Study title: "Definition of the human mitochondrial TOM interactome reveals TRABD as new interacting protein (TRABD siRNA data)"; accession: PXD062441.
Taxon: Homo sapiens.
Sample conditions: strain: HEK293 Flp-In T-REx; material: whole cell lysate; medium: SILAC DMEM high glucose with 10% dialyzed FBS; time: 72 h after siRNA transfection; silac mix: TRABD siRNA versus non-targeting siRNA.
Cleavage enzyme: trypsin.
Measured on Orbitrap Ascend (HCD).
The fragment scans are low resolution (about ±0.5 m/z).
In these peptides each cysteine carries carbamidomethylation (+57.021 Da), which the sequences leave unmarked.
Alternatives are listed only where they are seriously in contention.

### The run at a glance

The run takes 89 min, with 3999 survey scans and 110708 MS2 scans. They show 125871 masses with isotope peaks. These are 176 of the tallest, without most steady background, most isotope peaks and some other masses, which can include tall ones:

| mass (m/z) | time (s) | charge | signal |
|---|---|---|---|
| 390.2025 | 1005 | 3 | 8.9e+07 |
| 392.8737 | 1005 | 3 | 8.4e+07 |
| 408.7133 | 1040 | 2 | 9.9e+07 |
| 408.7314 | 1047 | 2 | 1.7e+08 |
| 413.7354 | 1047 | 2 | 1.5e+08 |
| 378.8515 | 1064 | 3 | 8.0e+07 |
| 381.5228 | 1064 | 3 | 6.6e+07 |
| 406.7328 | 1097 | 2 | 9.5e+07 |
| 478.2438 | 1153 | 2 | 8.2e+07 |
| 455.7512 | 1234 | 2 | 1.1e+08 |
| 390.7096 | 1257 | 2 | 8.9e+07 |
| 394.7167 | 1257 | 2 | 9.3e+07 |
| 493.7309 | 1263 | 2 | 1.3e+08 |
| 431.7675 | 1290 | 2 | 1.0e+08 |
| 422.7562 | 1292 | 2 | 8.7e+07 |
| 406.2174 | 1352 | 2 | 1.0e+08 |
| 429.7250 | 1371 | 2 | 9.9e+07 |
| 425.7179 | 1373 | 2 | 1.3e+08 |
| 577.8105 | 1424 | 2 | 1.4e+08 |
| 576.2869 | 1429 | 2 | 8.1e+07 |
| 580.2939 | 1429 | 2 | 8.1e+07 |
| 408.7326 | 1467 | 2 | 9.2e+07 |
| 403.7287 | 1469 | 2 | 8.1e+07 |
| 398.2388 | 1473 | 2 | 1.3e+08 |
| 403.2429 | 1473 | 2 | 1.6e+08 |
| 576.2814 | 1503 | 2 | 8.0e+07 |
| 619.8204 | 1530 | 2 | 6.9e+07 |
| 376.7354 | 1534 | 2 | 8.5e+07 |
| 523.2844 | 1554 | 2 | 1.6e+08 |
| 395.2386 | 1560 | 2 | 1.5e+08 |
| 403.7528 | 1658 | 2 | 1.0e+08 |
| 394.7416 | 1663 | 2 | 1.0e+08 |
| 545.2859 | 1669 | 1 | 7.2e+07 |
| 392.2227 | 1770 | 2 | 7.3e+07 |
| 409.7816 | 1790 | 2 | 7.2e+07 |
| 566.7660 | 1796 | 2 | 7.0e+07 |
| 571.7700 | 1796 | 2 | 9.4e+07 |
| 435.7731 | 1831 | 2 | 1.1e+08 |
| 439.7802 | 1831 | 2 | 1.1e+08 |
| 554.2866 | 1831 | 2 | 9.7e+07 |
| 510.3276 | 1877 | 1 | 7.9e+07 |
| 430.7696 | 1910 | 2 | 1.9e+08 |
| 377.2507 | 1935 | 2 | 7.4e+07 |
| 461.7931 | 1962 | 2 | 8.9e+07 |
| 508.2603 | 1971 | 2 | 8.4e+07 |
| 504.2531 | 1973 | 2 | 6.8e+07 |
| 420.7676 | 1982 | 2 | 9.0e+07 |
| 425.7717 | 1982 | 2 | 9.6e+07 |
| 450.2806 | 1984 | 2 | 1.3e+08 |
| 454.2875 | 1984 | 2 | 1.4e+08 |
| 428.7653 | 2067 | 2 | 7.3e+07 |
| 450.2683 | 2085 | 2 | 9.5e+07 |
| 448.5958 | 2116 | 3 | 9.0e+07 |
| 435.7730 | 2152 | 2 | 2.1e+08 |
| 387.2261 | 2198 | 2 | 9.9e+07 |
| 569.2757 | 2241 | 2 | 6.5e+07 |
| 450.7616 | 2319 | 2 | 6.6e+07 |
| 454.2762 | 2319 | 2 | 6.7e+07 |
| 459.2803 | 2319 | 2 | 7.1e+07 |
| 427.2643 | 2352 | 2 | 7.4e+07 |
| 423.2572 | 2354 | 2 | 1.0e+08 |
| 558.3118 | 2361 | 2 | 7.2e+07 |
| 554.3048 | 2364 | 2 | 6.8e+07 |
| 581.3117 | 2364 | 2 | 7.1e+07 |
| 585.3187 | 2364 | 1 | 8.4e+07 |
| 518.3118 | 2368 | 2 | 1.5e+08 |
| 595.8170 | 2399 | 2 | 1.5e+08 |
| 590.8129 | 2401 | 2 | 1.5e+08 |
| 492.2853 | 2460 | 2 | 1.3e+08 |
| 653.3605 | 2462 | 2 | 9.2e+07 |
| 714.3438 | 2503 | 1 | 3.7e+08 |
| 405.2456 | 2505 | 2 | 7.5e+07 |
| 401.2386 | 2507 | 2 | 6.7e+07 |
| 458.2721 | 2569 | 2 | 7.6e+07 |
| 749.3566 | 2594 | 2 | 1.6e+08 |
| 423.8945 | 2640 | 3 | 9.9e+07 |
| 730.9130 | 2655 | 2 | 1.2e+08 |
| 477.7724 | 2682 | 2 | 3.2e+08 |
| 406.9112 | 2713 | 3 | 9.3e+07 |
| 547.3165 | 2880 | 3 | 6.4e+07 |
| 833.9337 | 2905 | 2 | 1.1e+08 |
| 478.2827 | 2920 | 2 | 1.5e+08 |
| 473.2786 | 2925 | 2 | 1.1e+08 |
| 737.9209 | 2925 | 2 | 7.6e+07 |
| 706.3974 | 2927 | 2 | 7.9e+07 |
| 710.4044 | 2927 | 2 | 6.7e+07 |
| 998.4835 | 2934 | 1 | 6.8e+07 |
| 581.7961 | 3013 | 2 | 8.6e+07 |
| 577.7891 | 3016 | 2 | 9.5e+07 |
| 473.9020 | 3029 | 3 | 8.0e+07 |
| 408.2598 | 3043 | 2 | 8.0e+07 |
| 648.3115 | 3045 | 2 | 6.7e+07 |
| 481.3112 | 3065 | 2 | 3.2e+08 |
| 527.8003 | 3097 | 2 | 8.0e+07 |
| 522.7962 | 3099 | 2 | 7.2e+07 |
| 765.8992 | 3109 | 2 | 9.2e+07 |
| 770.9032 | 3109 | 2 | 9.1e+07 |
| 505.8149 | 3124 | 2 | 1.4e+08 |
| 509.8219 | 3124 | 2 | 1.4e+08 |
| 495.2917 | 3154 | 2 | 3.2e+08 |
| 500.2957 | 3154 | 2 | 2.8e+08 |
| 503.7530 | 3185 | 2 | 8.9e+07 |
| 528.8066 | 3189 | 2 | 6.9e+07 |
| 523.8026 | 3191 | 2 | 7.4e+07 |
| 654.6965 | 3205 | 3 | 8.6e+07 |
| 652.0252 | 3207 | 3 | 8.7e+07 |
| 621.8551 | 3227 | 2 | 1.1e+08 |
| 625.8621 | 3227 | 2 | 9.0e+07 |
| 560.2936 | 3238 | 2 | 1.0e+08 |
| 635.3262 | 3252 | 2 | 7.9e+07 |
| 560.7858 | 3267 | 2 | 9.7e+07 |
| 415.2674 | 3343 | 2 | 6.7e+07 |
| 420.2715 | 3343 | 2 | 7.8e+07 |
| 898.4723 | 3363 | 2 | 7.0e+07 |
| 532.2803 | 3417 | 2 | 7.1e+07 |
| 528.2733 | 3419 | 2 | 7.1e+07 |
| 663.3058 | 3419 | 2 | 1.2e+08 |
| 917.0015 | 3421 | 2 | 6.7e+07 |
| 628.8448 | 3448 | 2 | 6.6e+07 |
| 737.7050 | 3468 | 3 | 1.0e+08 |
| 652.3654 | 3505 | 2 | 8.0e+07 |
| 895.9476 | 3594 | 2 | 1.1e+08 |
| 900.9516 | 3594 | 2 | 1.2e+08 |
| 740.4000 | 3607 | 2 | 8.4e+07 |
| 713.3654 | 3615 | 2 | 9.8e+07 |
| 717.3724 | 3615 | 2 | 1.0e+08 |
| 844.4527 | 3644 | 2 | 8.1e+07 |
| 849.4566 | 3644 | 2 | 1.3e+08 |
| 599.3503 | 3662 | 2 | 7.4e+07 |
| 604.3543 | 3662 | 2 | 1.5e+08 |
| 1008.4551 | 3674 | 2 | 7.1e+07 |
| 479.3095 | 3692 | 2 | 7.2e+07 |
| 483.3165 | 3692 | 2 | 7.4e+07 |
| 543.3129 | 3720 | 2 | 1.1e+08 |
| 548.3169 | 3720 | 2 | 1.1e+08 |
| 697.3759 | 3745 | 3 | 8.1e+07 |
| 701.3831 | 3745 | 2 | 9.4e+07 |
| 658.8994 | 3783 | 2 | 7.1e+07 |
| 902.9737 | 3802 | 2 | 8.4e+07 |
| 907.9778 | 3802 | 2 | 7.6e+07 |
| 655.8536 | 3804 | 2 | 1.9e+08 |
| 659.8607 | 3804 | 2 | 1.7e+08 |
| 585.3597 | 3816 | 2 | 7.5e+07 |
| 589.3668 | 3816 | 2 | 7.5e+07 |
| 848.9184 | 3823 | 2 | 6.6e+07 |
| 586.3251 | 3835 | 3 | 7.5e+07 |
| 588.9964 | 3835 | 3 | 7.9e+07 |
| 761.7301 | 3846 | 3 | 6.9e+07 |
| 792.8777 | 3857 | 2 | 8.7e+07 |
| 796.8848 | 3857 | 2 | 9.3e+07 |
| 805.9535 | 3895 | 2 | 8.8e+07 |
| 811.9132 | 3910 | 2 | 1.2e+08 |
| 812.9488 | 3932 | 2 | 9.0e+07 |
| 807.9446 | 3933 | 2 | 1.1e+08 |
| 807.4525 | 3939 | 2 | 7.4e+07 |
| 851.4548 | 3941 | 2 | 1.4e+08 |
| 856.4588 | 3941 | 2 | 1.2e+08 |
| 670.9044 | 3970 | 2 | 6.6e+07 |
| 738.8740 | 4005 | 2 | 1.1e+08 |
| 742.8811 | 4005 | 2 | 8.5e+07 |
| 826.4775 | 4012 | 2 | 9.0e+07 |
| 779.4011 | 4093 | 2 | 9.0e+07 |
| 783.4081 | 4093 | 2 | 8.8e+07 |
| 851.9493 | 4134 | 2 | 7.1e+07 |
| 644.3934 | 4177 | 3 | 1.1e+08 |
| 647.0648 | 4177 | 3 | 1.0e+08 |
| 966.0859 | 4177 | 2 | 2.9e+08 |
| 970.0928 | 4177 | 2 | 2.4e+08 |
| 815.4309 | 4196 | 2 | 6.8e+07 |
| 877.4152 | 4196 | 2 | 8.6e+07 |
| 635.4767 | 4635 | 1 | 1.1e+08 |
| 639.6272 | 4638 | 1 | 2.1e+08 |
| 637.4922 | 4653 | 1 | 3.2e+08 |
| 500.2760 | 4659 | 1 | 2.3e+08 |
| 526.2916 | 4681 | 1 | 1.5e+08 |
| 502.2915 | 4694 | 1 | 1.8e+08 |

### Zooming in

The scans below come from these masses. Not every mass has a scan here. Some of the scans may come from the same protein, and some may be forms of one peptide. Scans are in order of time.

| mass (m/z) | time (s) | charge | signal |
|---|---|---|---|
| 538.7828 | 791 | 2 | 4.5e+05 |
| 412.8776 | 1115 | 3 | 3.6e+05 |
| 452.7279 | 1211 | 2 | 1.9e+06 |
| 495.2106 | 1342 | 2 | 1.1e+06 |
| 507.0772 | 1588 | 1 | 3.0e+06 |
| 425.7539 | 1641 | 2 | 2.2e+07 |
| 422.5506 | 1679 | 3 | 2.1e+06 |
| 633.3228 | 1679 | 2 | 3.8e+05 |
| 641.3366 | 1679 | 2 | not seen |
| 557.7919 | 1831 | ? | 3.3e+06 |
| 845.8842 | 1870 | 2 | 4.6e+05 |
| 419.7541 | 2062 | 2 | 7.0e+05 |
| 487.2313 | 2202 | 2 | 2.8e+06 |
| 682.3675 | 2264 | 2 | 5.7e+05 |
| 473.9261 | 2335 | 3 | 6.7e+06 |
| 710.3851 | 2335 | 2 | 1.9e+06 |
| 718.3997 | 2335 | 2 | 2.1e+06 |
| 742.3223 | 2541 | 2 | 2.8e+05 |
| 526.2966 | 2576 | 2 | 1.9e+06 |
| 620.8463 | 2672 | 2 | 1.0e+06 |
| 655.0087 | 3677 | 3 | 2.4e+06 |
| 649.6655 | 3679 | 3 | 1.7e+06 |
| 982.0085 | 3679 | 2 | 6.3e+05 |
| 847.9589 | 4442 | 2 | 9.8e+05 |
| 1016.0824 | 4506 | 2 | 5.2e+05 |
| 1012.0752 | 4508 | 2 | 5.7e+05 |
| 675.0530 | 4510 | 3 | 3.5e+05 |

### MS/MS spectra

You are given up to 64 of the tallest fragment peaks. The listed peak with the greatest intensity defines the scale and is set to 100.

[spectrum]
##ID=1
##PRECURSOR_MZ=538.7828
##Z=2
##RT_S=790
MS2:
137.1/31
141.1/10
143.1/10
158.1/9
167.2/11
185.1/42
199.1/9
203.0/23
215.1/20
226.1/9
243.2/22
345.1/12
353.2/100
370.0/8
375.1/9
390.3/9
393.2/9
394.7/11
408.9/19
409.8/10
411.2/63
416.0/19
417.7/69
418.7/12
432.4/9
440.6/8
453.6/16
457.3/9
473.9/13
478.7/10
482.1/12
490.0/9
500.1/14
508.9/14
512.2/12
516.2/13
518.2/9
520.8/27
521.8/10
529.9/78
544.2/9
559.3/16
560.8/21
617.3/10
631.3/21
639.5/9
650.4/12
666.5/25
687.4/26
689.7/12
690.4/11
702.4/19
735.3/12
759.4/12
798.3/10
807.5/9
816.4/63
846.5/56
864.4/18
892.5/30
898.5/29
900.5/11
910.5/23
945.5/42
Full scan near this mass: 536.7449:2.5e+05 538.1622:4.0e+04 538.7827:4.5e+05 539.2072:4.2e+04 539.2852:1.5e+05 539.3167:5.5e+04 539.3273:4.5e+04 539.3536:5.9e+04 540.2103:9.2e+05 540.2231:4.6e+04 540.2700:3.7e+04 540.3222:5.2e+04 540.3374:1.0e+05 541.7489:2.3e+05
Ions assigned: 185.1: y1 | 411.2: y3 | 353.2: y5 2+ | 417.7: y6 2+ | 243.2: b2 | 666.5: b5 | 892.5: b7 | 167.2: y1-H2O | 393.2: y3-H2O | 559.3: y4-H2O | 687.4: y5-H2O | 215.1: a2 | 529.9: p-H2O 2+
Best match: LEEQR[+10.0083]PER[+10.0083] (prob. 0.99)
Source protein: Translationally-controlled tumor protein (TPT1, P13693) (or a close relative)

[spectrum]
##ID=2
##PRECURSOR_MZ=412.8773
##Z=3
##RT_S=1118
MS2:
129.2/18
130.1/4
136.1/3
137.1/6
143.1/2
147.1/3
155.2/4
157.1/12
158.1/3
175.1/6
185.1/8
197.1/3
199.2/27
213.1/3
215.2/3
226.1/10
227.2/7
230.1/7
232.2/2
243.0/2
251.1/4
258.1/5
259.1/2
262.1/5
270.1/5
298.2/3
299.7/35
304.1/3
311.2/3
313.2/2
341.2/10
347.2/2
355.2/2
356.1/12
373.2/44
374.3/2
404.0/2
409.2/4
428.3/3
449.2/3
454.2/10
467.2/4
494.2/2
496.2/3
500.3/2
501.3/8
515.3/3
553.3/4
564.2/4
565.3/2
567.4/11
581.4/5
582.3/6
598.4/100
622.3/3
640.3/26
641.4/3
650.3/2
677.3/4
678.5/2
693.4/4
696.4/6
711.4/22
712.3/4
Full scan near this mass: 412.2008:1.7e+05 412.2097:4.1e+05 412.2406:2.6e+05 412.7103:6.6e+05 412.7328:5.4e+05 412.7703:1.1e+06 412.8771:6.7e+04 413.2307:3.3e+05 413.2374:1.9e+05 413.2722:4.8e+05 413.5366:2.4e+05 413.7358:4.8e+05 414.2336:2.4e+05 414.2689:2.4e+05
Ions assigned: 185.1: y1 | 373.2: y3 | 501.3: y5 | 598.4: y6 | 299.7: y6 2+ | 428.3: y9 2+ | 582.3: b6 | 356.1: y3-NH3 | 374.3: y3 isotope
Best match: GR[+10.0083]SAEAGPAGSTR[+10.0083] (prob. 0.99)
Source protein: Isoform 10 of Merlin (NF2, P35240-10)

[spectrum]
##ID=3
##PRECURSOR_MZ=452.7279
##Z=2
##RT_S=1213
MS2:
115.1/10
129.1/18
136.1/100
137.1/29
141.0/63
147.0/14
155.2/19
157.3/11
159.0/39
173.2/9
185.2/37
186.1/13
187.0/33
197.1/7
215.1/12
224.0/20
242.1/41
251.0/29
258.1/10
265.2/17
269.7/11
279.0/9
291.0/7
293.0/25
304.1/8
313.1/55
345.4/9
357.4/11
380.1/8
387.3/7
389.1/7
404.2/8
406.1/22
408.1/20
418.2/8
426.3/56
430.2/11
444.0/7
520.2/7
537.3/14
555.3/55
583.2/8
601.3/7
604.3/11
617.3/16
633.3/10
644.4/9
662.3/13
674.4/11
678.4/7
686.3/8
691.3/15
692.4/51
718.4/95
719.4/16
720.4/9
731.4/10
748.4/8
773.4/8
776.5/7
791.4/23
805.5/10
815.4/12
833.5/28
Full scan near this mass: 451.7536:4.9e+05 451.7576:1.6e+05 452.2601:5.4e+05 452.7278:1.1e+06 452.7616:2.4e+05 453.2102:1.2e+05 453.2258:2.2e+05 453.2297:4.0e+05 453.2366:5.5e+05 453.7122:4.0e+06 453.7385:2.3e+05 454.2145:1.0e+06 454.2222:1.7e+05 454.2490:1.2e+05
Ions assigned: 155.2: y1 | 242.1: y2 | 313.1: y3 | 426.3: y4 | 555.3: y5 | 718.4: y6 | 833.5: y7 | 187.0: b2 | 537.3: y5-H2O | 815.4: y7-H2O | 159.0: a2 | 136.1: Imm-Y | 719.4: y6 isotope
Best match: ADYEIASK[+8.0142] (prob. 0.99)
Source protein: Putative RNA-binding protein Luc7-like 2 (LUC7L2, Q9Y383) (or a close relative)

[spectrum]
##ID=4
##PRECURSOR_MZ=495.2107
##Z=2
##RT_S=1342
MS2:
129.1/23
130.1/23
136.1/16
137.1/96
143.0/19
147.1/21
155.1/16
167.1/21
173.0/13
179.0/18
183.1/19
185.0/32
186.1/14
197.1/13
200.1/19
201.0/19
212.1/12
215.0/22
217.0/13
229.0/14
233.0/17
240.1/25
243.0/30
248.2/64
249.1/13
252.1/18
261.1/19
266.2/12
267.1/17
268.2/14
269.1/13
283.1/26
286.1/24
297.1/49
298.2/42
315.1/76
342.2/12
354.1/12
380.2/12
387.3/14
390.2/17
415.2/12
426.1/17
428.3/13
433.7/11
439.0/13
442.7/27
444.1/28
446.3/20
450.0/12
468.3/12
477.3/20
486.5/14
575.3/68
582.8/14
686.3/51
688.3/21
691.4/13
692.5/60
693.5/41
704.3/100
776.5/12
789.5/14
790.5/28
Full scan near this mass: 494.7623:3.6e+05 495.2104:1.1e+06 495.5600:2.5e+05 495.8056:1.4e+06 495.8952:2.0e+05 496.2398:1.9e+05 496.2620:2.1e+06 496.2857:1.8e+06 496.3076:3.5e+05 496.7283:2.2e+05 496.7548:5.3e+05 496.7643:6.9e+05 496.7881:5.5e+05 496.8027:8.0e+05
Ions assigned: 179.0: y1 | 315.1: y2 | 444.1: y3 | 575.3: y4 | 704.3: y5 | 173.0: b2 | 286.1: b3 | 415.2: b4 | 297.1: y2-H2O | 155.1: b2-H2O | 486.5: p-H2O 2+
Best match: DGLEMEK[+8.0142]C (prob. 0.99)
Source protein: Translationally-controlled tumor protein (TPT1, P13693)

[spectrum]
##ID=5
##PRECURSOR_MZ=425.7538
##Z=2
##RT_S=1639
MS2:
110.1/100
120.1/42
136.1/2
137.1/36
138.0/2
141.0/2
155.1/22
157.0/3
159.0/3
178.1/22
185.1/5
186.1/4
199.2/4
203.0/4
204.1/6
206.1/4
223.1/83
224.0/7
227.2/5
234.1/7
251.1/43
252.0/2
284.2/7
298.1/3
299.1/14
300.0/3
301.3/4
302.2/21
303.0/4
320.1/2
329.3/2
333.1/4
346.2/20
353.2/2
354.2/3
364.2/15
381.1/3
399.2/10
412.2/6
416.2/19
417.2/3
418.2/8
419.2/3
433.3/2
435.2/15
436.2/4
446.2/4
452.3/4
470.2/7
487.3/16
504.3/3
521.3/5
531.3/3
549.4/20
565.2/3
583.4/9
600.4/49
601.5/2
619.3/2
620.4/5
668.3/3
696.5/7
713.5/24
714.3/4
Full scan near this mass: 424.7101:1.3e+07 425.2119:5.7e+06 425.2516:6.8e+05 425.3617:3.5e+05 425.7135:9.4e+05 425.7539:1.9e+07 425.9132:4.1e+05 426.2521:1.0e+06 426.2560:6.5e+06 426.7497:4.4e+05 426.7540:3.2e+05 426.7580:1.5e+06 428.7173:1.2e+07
Ions assigned: 155.1: y1 | 302.2: y2 | 416.2: y3 | 487.3: y4 | 600.4: y5 | 713.5: y6 | 251.1: b2 | 364.2: b3 | 435.2: b4 | 549.4: b5 | 137.1: y1-H2O | 284.2: y2-H2O | 399.2: y3-NH3 | 470.2: y4-NH3 | 583.4: y5-NH3 | 346.2: b3-H2O | 531.3: b5-H2O | 223.1: a2 | 521.3: a5 | 668.3: a6 | 120.1: Imm-F | 436.2: b4 isotope | 601.5: y5 isotope | 714.3: y6 isotope
Best match: HILANFK[+8.0142] (prob. 0.99)
Source protein: Translationally-controlled tumor protein (TPT1, P13693) (or a close relative)

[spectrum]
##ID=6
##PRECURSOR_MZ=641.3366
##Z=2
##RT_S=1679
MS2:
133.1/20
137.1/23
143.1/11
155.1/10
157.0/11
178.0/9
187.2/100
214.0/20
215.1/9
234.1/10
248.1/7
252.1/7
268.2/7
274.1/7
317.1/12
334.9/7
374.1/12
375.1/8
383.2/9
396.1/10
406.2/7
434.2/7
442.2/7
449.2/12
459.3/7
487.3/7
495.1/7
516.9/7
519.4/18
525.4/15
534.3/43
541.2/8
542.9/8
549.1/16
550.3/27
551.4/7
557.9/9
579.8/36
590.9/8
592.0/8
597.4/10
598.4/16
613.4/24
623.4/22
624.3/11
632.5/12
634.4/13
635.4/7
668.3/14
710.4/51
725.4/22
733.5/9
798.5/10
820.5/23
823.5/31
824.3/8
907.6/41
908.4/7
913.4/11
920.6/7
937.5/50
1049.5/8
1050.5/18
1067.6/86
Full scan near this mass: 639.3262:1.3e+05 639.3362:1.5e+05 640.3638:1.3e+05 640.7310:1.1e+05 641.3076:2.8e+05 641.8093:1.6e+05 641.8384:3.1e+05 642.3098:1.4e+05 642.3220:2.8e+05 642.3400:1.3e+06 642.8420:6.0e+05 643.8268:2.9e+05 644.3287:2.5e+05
Ions assigned: 155.1: y1 | 383.2: y3 | 519.4: y4 | 634.4: y5 | 733.5: y6 | 820.5: y7 | 907.6: y8 | 1067.6: y9 | 534.3: y9 2+ | 590.9: y10 2+ | 137.1: y1-H2O | 252.1: y2-H2O | 1049.5: y9-H2O | 1050.5: y9-NH3 | 187.2: a2 | 434.2: a4 | 632.5: p-H2O 2+ | 635.4: y5 isotope | 908.4: y8 isotope
Best match: TICSSVDK[+8.0142]LDK[+8.0142] (prob. 0.99)
Source protein: Histidine--tRNA ligase, cytoplasmic (HARS1, P12081)

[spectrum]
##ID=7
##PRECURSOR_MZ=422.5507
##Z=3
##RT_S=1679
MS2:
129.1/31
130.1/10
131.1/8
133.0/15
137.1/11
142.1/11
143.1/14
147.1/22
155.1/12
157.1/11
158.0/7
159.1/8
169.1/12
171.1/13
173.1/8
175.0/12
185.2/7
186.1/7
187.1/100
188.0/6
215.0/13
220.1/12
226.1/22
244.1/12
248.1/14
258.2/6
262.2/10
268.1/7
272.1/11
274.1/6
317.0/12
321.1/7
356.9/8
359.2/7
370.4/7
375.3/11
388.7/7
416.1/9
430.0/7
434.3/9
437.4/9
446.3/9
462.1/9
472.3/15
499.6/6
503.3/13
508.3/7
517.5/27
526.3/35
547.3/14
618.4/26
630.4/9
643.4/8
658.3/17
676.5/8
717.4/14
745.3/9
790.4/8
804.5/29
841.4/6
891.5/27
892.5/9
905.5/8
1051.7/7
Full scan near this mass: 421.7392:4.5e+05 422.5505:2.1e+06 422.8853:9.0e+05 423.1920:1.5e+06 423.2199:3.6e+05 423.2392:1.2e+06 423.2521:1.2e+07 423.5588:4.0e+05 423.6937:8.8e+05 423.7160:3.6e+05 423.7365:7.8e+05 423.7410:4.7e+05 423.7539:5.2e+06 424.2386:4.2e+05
Against scan 6, this peptide measures about 16.03 Da lighter. Shifted by that mass, divided by the ion's charge: that scan's y4 to 503.3, y5 to 618.4, y6 to 717.4, y7 to 804.5, y9 2+ to 526.3.
Ions assigned: 147.1: y1 | 262.2: y2 | 375.3: y3 | 503.3: y4 | 618.4: y5 | 717.4: y6 | 359.2: y6 2+ | 804.5: y7 | 526.3: y9 2+ | 215.0: b2 | 462.1: b4 | 129.1: y1-H2O | 244.1: y2-H2O | 745.3: b7-H2O | 187.1: a2 | 437.4: b8-H2O 2+ or y8-H2O 2+ | 446.3: y8 2+ or b8 2+ | 891.5: y8 or b8
Best match: TICSSVDKLDK (prob. 0.99)
Source protein: Histidine--tRNA ligase, cytoplasmic (HARS1, P12081)

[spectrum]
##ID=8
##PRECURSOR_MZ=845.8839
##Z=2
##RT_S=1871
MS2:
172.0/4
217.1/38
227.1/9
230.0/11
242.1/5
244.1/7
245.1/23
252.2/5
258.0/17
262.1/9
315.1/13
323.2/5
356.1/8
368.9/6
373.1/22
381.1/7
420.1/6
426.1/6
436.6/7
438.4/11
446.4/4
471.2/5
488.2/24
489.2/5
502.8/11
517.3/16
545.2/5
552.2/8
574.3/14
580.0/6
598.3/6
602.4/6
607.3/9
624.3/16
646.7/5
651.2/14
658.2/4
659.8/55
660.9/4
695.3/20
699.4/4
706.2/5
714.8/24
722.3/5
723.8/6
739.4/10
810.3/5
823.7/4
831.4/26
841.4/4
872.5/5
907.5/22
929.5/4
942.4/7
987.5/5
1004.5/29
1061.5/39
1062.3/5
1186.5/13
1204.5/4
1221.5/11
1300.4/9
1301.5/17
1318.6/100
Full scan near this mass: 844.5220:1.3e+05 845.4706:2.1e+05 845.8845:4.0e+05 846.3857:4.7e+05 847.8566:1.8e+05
Ions assigned: 262.1: y2 | 488.2: y4 | 624.3: y5 | 739.4: y6 | 810.3: y7 | 907.5: y8 | 1004.5: y9 | 502.8: y9 2+ | 1061.5: y10 | 1221.5: y11 | 1318.6: y12 | 659.8: y12 2+ | 723.8: y13 2+ | 245.1: b2 | 244.1: y2-H2O | 471.2: y4-NH3 | 607.3: y5-NH3 | 722.3: y6-NH3 | 987.5: y9-NH3 | 1204.5: y11-NH3 | 1301.5: y12-NH3 | 714.8: y13-H2O 2+ | 227.1: b2-H2O | 356.1: b3-NH3 | 1186.5: b11-NH3 | 217.1: a2 | 373.1: b3 or y3-H2O | 489.2: y4 isotope
Best match: MLQPCGPPADK[+8.0142]PEEN (prob. 0.99)
Source protein: Splicing factor 3B subunit 5 (SF3B5, Q9BWJ5)

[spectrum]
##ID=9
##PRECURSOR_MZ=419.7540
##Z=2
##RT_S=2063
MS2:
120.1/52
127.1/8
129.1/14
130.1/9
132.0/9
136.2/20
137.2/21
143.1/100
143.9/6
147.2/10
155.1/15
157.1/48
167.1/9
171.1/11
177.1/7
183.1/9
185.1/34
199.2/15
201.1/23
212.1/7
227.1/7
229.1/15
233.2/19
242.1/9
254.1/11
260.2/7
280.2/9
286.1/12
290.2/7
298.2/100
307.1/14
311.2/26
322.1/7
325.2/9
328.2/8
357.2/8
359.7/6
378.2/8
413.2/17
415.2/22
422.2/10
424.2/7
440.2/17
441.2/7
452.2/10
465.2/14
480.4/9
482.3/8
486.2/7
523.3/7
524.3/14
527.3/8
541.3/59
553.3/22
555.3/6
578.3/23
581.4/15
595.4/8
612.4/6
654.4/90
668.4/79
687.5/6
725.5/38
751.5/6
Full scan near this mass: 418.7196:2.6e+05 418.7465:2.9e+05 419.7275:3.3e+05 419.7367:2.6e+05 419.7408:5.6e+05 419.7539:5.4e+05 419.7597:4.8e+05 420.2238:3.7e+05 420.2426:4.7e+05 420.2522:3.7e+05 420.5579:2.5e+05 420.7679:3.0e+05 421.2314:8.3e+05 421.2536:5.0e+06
Ions assigned: 413.2: y3 | 541.3: y4 | 654.4: y5 | 157.1: a2 | 167.1: b2-H2O or y1-H2O | 185.1: y1 or b2 | 280.2: b3-H2O or y2-H2O | 298.2: y2 or b3 | 524.3: b5-NH3 or y4-NH3
Best match: ALIQDIR[+10.0083] (prob. 0.30); else AILQDLR[+10.0083] (prob. 0.30); else ALLQDLR[+10.0083] (prob. 0.30)
Leucine and isoleucine cannot be told apart here.
Source protein: Vesicle transport protein SEC20 (BNIP1, Q12981) (or a close relative)

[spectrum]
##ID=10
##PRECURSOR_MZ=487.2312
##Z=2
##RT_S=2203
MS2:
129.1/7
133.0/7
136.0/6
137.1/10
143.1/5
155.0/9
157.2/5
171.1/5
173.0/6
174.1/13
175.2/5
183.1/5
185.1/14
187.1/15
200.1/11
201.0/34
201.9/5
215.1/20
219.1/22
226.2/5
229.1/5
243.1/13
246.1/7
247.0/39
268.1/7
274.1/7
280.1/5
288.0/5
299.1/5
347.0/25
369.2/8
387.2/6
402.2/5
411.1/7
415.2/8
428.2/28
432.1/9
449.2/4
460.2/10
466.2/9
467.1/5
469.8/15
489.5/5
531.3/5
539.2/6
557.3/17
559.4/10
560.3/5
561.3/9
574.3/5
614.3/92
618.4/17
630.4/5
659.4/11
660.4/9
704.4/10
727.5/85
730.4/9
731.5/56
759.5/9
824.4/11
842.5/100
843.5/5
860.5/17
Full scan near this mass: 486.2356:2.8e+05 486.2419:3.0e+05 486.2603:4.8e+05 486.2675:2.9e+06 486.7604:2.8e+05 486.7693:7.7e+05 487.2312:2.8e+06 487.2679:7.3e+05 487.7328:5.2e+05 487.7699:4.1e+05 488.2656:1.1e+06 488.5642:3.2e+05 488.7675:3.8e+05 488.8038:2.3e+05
Ions assigned: 155.0: y1 | 268.1: y2 | 428.2: y3 | 557.3: y4 | 614.3: y5 | 727.5: y6 | 842.5: y7 | 247.0: b2 | 137.1: y1-H2O | 539.2: y4-H2O | 824.4: y7-H2O | 229.1: b2-H2O | 219.1: a2 | 843.5: y7 isotope
Best match: MDLGECLK[+8.0142] (prob. 0.99)
Source protein: Putative RNA-binding protein Luc7-like 2 (LUC7L2, Q9Y383)

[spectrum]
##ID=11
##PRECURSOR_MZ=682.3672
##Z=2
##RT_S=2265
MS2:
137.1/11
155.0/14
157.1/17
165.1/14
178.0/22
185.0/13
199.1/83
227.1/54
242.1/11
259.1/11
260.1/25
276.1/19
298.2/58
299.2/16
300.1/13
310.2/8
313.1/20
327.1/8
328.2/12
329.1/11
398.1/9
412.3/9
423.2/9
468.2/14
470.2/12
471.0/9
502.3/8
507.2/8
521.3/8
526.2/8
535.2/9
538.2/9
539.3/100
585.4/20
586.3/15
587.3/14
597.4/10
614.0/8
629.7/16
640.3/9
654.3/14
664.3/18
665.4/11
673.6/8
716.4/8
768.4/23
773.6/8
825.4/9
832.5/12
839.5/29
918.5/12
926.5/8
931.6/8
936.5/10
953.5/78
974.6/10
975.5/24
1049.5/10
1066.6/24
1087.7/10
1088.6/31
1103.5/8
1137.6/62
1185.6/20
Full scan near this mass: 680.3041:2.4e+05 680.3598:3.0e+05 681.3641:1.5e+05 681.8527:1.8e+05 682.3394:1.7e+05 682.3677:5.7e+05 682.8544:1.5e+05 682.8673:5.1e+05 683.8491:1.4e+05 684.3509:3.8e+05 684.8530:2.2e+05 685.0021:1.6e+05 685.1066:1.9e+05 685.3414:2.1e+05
Ions assigned: 155.0: y1 | 242.1: y2 | 313.1: y3 | 539.3: y5 | 654.3: y6 | 768.4: y7 | 839.5: y8 | 953.5: y9 | 1066.6: y10 | 1137.6: y11 | 227.1: b2 | 298.2: b3 | 825.4: b8 | 137.1: y1-H2O | 521.3: y5-H2O | 936.5: y9-NH3 | 1049.5: y10-NH3 | 507.2: b5-H2O | 199.1: a2 | 673.6: p-H2O 2+
Best match: LIAINANDPEASK[+8.0142] (prob. 0.99)
Source protein: Inorganic pyrophosphatase 2, mitochondrial (PPA2, Q9H2U2)

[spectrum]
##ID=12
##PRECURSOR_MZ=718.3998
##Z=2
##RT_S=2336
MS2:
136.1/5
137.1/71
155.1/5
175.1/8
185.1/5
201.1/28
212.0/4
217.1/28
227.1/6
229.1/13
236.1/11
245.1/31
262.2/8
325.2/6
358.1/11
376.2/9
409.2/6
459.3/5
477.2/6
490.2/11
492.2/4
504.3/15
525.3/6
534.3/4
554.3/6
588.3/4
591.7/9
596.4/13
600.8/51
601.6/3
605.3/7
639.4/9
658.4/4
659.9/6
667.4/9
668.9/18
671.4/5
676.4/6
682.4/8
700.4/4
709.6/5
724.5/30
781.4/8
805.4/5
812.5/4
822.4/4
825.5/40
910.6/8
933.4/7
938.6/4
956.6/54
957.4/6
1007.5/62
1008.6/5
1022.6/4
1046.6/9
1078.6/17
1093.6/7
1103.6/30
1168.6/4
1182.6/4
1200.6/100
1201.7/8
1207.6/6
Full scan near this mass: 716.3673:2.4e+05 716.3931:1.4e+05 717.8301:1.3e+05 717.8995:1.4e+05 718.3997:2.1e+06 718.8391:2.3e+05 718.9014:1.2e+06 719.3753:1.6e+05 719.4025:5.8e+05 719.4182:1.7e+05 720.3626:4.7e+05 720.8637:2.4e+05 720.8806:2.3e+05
Ions assigned: 155.1: y1 | 525.3: y4 | 596.4: y5 | 667.4: y6 | 724.5: y7 | 825.5: y8 | 956.6: y9 | 1103.6: y10 | 1200.6: y11 | 600.8: y11 2+ | 668.9: y12 2+ | 236.1: b2 | 1168.6: b11 | 137.1: y1-H2O | 938.6: y9-H2O | 1182.6: y11-H2O | 822.4: b8-H2O | 1022.6: b10-H2O | 812.5: a8 | 709.6: p-H2O 2+ | 957.4: y9 isotope | 1201.7: y11 isotope
Best match: VK[+8.0142]PFMTGAAEQIK[+8.0142] (prob. 0.99)
Source protein: Translationally-controlled tumor protein (TPT1, P13693) (or a close relative)

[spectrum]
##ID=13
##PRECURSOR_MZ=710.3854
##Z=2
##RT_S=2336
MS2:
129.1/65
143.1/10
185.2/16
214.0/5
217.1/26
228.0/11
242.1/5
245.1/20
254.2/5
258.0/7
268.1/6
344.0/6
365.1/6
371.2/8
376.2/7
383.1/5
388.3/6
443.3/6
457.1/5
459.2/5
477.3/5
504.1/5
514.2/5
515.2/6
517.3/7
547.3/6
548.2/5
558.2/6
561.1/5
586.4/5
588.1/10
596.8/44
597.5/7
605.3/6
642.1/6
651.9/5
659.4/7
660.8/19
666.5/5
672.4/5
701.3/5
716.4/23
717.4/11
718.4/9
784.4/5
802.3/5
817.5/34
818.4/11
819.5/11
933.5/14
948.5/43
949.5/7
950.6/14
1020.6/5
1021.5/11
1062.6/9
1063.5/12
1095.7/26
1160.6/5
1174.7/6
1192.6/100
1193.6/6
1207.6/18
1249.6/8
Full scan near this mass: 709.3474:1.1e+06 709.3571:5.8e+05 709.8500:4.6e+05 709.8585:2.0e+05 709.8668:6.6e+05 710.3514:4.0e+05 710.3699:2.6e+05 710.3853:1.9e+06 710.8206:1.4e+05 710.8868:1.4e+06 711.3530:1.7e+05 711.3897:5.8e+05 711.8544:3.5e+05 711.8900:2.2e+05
Ions assigned: 388.3: y3 | 517.3: y4 | 659.4: y6 | 716.4: y7 | 817.5: y8 | 948.5: y9 | 1095.7: y10 | 1192.6: y11 | 596.8: y11 2+ | 660.8: y12 2+ | 228.0: b2 | 1160.6: b11 | 129.1: y1-H2O | 371.2: y3-NH3 | 1174.7: y11-H2O | 586.4: b5-NH3 | 588.1: y11-H2O 2+ or y5 | 717.4: y7 isotope | 818.4: y8 isotope | 949.5: y9 isotope | 1193.6: y11 isotope
Best match: VKPFMTGAAEQIK (prob. 0.99)
Source protein: Translationally-controlled tumor protein (TPT1, P13693) (or a close relative)

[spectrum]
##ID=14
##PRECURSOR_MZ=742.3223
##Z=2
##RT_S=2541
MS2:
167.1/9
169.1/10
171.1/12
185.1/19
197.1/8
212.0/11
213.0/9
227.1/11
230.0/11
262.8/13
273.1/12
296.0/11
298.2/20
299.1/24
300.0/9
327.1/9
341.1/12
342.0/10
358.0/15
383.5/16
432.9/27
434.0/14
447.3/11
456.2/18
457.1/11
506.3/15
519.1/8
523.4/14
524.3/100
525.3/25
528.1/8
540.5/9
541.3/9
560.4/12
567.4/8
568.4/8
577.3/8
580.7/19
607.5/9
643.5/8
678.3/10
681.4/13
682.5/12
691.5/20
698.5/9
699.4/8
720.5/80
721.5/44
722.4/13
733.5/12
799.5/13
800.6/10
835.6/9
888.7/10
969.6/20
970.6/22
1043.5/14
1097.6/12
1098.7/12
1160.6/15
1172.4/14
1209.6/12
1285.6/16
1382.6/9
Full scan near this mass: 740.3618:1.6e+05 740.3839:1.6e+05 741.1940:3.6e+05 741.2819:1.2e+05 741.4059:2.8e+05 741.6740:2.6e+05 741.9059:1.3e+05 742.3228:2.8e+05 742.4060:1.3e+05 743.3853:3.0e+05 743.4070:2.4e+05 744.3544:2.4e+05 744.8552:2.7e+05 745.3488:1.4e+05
Ions assigned: 185.1: y1 | 678.3: y5 | 383.5: y6 2+ | 1043.5: y8 | 1172.4: y9 | 1285.6: y10 | 643.5: y10 2+ | 1382.6: y11 | 167.1: y1-H2O | 171.1: a2 | 528.1: a5 | 733.5: p-H2O 2+
Best match: TPLEDYSGECFR[+10.0083] (prob. 0.80)
Source protein: Probable ATP-dependent RNA helicase DHX37 (DHX37, Q8IY37), if the peptide is right

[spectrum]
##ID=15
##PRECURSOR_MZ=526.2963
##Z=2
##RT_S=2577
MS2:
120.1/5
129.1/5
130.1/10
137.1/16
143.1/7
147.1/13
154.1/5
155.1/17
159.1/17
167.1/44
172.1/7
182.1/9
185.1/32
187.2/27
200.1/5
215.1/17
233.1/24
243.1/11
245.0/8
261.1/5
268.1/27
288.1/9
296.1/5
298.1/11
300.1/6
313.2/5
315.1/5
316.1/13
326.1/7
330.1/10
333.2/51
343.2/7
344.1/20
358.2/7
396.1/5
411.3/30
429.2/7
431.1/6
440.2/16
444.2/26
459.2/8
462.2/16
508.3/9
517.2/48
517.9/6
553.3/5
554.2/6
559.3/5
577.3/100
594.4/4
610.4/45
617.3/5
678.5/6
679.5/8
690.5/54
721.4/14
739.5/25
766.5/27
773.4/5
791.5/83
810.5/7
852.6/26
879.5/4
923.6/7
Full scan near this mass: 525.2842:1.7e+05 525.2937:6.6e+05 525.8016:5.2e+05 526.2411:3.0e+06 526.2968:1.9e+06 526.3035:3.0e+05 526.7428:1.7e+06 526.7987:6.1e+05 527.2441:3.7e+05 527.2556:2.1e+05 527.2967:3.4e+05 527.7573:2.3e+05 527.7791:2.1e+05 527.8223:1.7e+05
Ions assigned: 155.1: y1 | 268.1: y2 | 440.2: y4 | 553.3: y5 | 610.4: y6 | 739.5: y7 | 852.6: y8 | 923.6: y9 | 462.2: y9 2+ | 200.1: b2 | 313.2: b3 | 137.1: y1-H2O | 721.4: y7-H2O | 182.1: b2-H2O | 296.1: b3-NH3 | 594.4: b6-H2O | 766.5: b8-H2O | 879.5: b9-H2O | 172.1: a2 | 517.2: p-H2O 2+
Best match: QALEGLGDLK[+8.0142] (prob. 0.99)
Source protein: Histidine--tRNA ligase, cytoplasmic (HARS1, P12081) (or a close relative)

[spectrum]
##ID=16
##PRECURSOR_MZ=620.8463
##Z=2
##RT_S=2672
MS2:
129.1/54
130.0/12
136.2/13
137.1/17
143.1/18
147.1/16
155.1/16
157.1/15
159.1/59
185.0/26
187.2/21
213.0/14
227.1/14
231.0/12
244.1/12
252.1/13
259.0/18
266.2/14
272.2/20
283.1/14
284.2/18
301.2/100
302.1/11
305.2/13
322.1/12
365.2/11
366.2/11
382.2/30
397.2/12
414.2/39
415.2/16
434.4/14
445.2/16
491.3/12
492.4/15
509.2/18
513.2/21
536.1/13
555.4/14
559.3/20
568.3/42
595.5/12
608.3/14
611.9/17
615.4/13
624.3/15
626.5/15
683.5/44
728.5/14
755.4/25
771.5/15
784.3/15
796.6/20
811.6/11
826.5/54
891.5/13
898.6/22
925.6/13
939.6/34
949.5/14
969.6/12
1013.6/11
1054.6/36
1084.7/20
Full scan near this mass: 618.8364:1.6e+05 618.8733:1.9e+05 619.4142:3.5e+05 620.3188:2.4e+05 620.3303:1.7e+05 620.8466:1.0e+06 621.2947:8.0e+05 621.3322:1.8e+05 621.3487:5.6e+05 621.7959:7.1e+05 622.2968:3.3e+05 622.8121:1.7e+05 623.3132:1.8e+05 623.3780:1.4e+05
Ions assigned: 147.1: y1 | 301.2: y3 | 414.2: y4 | 513.2: y5 | 626.5: y6 | 811.6: y8 | 898.6: y9 | 969.6: y10 | 1084.7: y11 | 157.1: b2 | 272.2: b3 | 615.4: b7 | 728.5: b8 | 187.2: y2-NH3 | 284.2: y3-NH3 | 129.1: a2 | 244.1: a3 | 611.9: p-H2O 2+
Best match: GVDASNALVLPGK (prob. 0.99)
Source protein: Probable ATP-dependent RNA helicase DHX37 (DHX37, Q8IY37)

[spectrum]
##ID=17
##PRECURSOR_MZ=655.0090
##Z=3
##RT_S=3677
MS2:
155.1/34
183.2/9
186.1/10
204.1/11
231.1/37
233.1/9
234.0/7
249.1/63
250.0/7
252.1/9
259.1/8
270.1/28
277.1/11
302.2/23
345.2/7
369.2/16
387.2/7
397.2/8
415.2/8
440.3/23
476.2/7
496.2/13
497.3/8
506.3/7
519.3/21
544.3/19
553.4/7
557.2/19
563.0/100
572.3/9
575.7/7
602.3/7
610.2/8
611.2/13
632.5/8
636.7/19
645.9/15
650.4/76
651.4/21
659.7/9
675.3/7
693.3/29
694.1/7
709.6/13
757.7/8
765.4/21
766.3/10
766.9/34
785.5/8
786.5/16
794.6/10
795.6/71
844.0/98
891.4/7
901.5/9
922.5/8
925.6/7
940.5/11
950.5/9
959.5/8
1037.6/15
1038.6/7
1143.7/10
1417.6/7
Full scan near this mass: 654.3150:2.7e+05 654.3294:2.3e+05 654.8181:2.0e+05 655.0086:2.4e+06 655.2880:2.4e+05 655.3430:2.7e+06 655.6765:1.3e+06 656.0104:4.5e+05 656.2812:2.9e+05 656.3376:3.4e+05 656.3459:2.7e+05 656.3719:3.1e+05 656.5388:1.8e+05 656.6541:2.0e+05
Ions assigned: 155.1: y1 | 270.1: y2 | 369.2: y3 | 440.3: y4 | 553.4: y5 | 650.4: y6 | 765.4: y7 | 901.5: y8 | 1143.7: y10 | 572.3: y10 2+ | 636.7: y11 2+ | 693.3: y12 2+ | 766.9: y13 2+ | 795.6: y14 2+ | 844.0: y15 2+ | 563.0: y15 3+ | 277.1: b2 | 252.1: y2-H2O | 506.3: y9-H2O 2+ | 786.5: y14-H2O 2+ | 259.1: b2-H2O | 249.1: a2 | 651.4: y6 isotope | 766.3: y7 isotope
Best match: EFPGFLENQK[+8.0142]DPLAVDK[+8.0142] (prob. 0.99)
Source protein: Protein S100-A10 (S100A10, P60903)

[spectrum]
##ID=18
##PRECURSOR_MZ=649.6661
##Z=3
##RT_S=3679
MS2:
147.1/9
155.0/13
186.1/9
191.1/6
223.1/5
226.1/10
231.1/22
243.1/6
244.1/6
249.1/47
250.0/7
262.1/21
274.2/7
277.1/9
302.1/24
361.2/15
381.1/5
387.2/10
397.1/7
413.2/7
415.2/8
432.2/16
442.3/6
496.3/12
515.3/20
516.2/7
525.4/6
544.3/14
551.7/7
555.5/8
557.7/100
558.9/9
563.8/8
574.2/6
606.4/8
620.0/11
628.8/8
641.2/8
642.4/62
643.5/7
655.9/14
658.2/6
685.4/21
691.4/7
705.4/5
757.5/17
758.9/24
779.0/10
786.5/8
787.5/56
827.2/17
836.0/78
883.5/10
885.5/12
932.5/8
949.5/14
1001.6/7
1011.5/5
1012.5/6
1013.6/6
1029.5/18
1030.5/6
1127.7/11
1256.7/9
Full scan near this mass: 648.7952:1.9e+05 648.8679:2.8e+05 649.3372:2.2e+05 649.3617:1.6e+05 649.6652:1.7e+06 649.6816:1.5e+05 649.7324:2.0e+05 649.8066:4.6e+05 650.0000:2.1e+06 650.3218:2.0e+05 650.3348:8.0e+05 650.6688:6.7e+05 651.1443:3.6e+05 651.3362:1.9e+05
Compared with scan 17, this peptide measures about 16.03 Da lighter. Recurring here: scan 17's b2. Moved by the same mass, divided by the ion's charge: that scan's y8 to 885.5, y10 to 1127.7, y11 2+ to 628.8, y12 2+ to 685.4, y14 2+ to 787.5.
Ions assigned: 147.1: y1 | 262.1: y2 | 361.2: y3 | 432.2: y4 | 642.4: y6 | 757.5: y7 | 885.5: y8 | 1013.6: y9 | 1127.7: y10 | 1256.7: y11 | 628.8: y11 2+ | 685.4: y12 2+ | 787.5: y14 2+ | 836.0: y15 2+ | 557.7: y15 3+ | 277.1: b2 | 691.4: b6 | 415.2: y4-NH3 | 555.5: y10-H2O 2+ | 620.0: y11-H2O 2+ | 827.2: y15-H2O 2+ | 413.2: b4-H2O | 249.1: a2 | 643.5: y6 isotope
Best match: EFPGFLENQKDPLAVDK (prob. 0.99)
Source protein: Protein S100-A10 (S100A10, P60903)

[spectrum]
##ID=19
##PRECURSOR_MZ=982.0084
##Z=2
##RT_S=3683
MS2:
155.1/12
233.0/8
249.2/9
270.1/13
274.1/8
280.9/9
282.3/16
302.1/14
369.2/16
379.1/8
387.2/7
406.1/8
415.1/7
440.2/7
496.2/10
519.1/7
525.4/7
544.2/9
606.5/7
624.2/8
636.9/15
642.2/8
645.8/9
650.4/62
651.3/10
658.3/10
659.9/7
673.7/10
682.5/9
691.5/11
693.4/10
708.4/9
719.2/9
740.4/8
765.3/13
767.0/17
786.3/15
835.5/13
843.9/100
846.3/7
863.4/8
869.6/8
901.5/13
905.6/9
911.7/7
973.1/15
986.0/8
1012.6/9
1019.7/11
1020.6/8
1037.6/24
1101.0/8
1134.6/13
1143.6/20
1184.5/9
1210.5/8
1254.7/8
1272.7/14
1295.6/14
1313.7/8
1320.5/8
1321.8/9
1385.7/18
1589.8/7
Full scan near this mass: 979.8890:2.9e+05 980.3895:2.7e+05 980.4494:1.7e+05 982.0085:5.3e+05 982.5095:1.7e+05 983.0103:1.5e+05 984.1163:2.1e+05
Same neutral mass as scan 17, in a different charge state and at about the same time. Shared peaks include that scan's y6, y7, y8, y10, y11 2+, y12 2+, y13 2+ and y15 2+.
Ions assigned: 155.1: y1 | 270.1: y2 | 369.2: y3 | 440.2: y4 | 650.4: y6 | 765.3: y7 | 901.5: y8 | 1143.6: y10 | 1272.7: y11 | 636.9: y11 2+ | 1385.7: y12 | 693.4: y12 2+ | 767.0: y13 2+ | 1589.8: y14 | 843.9: y15 2+ | 691.5: b6 | 1313.7: b11 | 1012.6: y9-NH3 | 1254.7: y11-H2O | 1295.6: b11-H2O | 249.2: a2 | 973.1: p-H2O 2+ | 651.3: y6 isotope
Best match: EFPGFLENQK[+8.0142]DPLAVDK[+8.0142] (prob. 0.99)
Source protein: Protein S100-A10 (S100A10, P60903)

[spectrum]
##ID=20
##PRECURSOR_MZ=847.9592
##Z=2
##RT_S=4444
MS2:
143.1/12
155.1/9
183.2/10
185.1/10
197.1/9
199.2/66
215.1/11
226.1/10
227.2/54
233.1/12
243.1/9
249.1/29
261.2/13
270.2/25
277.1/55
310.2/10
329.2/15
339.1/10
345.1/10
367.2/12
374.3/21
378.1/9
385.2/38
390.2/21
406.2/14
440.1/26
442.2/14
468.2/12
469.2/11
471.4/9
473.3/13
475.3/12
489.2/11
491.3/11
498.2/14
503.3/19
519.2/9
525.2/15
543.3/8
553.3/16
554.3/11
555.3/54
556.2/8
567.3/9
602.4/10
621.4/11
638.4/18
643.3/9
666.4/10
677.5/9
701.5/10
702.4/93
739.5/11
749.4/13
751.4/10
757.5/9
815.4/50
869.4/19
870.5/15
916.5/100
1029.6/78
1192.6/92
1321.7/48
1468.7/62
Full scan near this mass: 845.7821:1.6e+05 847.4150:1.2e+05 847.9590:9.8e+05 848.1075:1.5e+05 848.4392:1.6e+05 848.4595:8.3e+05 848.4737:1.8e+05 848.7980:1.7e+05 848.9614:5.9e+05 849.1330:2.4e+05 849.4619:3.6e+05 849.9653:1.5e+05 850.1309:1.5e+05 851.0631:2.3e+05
Ions assigned: 155.1: y1 | 270.2: y2 | 385.2: y3 | 498.2: y4 | 555.3: y5 | 702.4: y6 | 815.4: y7 | 916.5: y8 | 1029.6: y9 | 1192.6: y10 | 1321.7: y11 | 1468.7: y12 | 227.2: b2 | 374.3: b3 | 503.3: b4 | 666.4: b5 | 367.2: y3-H2O | 199.2: a2 | 475.3: a4 | 638.4: a5 | 751.4: a6 | 556.2: y5 isotope
Best match: LLFEYLTLFGIDDK[+8.0142] (prob. 0.99)
Source protein: Histidine--tRNA ligase, cytoplasmic (HARS1, P12081)

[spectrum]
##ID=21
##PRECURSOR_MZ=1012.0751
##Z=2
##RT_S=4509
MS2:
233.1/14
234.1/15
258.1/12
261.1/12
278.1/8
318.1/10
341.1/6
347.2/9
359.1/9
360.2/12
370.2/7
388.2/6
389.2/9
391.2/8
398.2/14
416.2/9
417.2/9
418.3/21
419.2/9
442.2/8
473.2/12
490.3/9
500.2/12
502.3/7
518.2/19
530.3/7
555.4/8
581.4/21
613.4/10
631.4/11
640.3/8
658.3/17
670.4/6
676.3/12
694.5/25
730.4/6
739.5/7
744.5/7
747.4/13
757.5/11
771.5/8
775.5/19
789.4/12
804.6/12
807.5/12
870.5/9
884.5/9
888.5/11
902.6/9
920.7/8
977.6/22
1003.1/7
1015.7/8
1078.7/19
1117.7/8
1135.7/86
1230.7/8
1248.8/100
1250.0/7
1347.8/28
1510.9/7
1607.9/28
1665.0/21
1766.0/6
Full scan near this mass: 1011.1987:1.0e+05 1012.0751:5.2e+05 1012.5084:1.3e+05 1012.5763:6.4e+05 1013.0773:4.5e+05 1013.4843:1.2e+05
Ions assigned: 234.1: y2 | 347.2: y3 | 418.3: y4 | 581.4: y5 | 694.5: y6 | 807.5: y7 | 920.7: y8 | 977.6: y9 | 1078.7: y10 | 1135.7: y11 | 1248.8: y12 | 1347.8: y13 | 1510.9: y14 | 1607.9: y15 | 804.6: y15 2+ | 1665.0: y16 | 1766.0: y17 | 258.1: b3 | 359.1: b4 | 416.2: b5 | 676.3: b7 | 775.5: b8 | 888.5: b9 | 902.6: y8-H2O | 1117.7: y11-H2O | 1230.7: y12-H2O | 341.1: b4-H2O | 398.2: b5-H2O | 658.3: b7-H2O | 757.5: b8-H2O | 870.5: b9-H2O | 388.2: a5 | 747.4: a8 | 1003.1: p-H2O 2+
Best match: TGVTGPYVLGTGLILYALSK (prob. 0.99)
Source protein: ATP synthase peripheral stalk subunit b, mitochondrial (ATP5PB, P24539)

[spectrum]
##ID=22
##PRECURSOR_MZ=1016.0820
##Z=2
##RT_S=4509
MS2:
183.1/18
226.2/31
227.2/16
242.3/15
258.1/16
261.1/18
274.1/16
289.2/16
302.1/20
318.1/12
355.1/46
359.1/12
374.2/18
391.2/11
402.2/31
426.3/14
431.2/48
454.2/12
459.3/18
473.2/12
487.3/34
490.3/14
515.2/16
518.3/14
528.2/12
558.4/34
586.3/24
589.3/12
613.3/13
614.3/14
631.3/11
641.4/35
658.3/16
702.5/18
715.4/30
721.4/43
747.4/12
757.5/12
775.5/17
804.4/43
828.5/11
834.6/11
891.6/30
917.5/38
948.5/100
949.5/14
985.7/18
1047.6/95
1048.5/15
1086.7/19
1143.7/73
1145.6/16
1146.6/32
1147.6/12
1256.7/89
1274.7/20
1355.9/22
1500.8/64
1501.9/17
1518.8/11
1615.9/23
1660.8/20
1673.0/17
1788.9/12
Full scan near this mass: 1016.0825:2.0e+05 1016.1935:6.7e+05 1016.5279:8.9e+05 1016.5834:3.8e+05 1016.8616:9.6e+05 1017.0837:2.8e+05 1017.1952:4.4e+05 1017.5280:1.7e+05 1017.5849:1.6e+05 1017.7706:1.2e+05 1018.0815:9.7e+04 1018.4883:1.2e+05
Against scan 21, the neutral mass is about 8.01 Da heavier. Shared peaks include that scan's b3, b4 and b8. Shifted by that mass: scan 21's y2 to 242.3, y3 to 355.1, y4 to 426.3, y5 to 589.3, y6 to 702.5.
Ions assigned: 242.3: y2 | 355.1: y3 | 426.3: y4 | 589.3: y5 | 702.5: y6 | 985.7: y9 | 1086.7: y10 | 1143.7: y11 | 1256.7: y12 | 1355.9: y13 | 1518.8: y14 | 1615.9: y15 | 1673.0: y16 | 258.1: b3 | 359.1: b4 | 775.5: b8 | 658.3: b7-H2O | 757.5: b8-H2O | 747.4: a8
Best match: TGVTGPYVLGTGLILYALSK[+8.0142] (prob. 0.99)
Source protein: ATP synthase peripheral stalk subunit b, mitochondrial (ATP5PB, P24539)

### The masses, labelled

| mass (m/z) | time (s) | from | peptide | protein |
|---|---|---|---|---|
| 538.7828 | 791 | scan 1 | LEEQR[+10.0083]PER[+10.0083] | TPT1 (or a close relative) |
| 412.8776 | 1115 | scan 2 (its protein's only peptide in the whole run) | GR[+10.0083]SAEAGPAGSTR[+10.0083] | NF2 (rests on one peptide) |
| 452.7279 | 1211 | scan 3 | ADYEIASK[+8.0142] | LUC7L2 (or a close relative) |
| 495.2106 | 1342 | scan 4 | DGLEMEK[+8.0142]C | TPT1 |
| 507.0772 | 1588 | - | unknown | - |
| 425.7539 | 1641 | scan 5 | HILANFK[+8.0142] | TPT1 (or a close relative) |
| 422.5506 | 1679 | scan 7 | TICSSVDKLDK | HARS1 |
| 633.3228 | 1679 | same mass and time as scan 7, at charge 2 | TICSSVDKLDK | HARS1 |
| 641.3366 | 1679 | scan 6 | TICSSVDK[+8.0142]LDK[+8.0142] | HARS1 |
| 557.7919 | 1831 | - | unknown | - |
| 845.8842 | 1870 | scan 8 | MLQPCGPPADK[+8.0142]PEEN | SF3B5 |
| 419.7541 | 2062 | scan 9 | ALIQDIR[+10.0083] (I or L uncertain) | BNIP1 (or a close relative) |
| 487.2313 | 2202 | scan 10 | MDLGECLK[+8.0142] | LUC7L2 |
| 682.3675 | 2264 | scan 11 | LIAINANDPEASK[+8.0142] | PPA2 |
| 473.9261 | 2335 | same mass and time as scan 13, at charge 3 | VKPFMTGAAEQIK | TPT1 (or a close relative) |
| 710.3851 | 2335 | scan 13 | VKPFMTGAAEQIK | TPT1 (or a close relative) |
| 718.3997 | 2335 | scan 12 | VK[+8.0142]PFMTGAAEQIK[+8.0142] | TPT1 (or a close relative) |
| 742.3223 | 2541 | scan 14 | TPLEDYSGECFR[+10.0083] (uncertain) | DHX37, if the peptide is right |
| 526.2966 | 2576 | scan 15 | QALEGLGDLK[+8.0142] | HARS1 (or a close relative) |
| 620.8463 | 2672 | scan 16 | GVDASNALVLPGK | DHX37 |
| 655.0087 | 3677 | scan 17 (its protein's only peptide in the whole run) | EFPGFLENQK[+8.0142]DPLAVDK[+8.0142] | S100A10 (rests on one peptide) |
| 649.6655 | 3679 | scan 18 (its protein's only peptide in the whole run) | EFPGFLENQKDPLAVDK | S100A10 (rests on one peptide) |
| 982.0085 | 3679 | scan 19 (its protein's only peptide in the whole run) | EFPGFLENQK[+8.0142]DPLAVDK[+8.0142] | S100A10 (rests on one peptide) |
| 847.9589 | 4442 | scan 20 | LLFEYLTLFGIDDK[+8.0142] | HARS1 |
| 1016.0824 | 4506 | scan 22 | TGVTGPYVLGTGLILYALSK[+8.0142] | ATP5PB |
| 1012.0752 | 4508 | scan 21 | TGVTGPYVLGTGLILYALSK | ATP5PB |
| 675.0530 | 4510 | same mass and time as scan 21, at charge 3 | TGVTGPYVLGTGLILYALSK | ATP5PB |

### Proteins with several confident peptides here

- Scans 1, 4, 5, 12 and 13: 4 peptides of Translationally-controlled tumor protein (TPT1, P13693). These scans cover residues 103-130 and 165-172 of its 172 residues. 3 of the peptides could also come from a close relative.
- Scans 3 and 10: 2 peptides of Putative RNA-binding protein Luc7-like 2 (LUC7L2, Q9Y383). These scans cover residues 54-61 and 69-76 of its 392 residues. 1 of the peptides could also come from a close relative.
- Scans 6, 7, 15 and 20: 3 peptides of Histidine--tRNA ligase, cytoplasmic (HARS1, P12081). These scans cover residues 233-243 and 294-317 of its 509 residues. 1 of the peptides could also come from a close relative.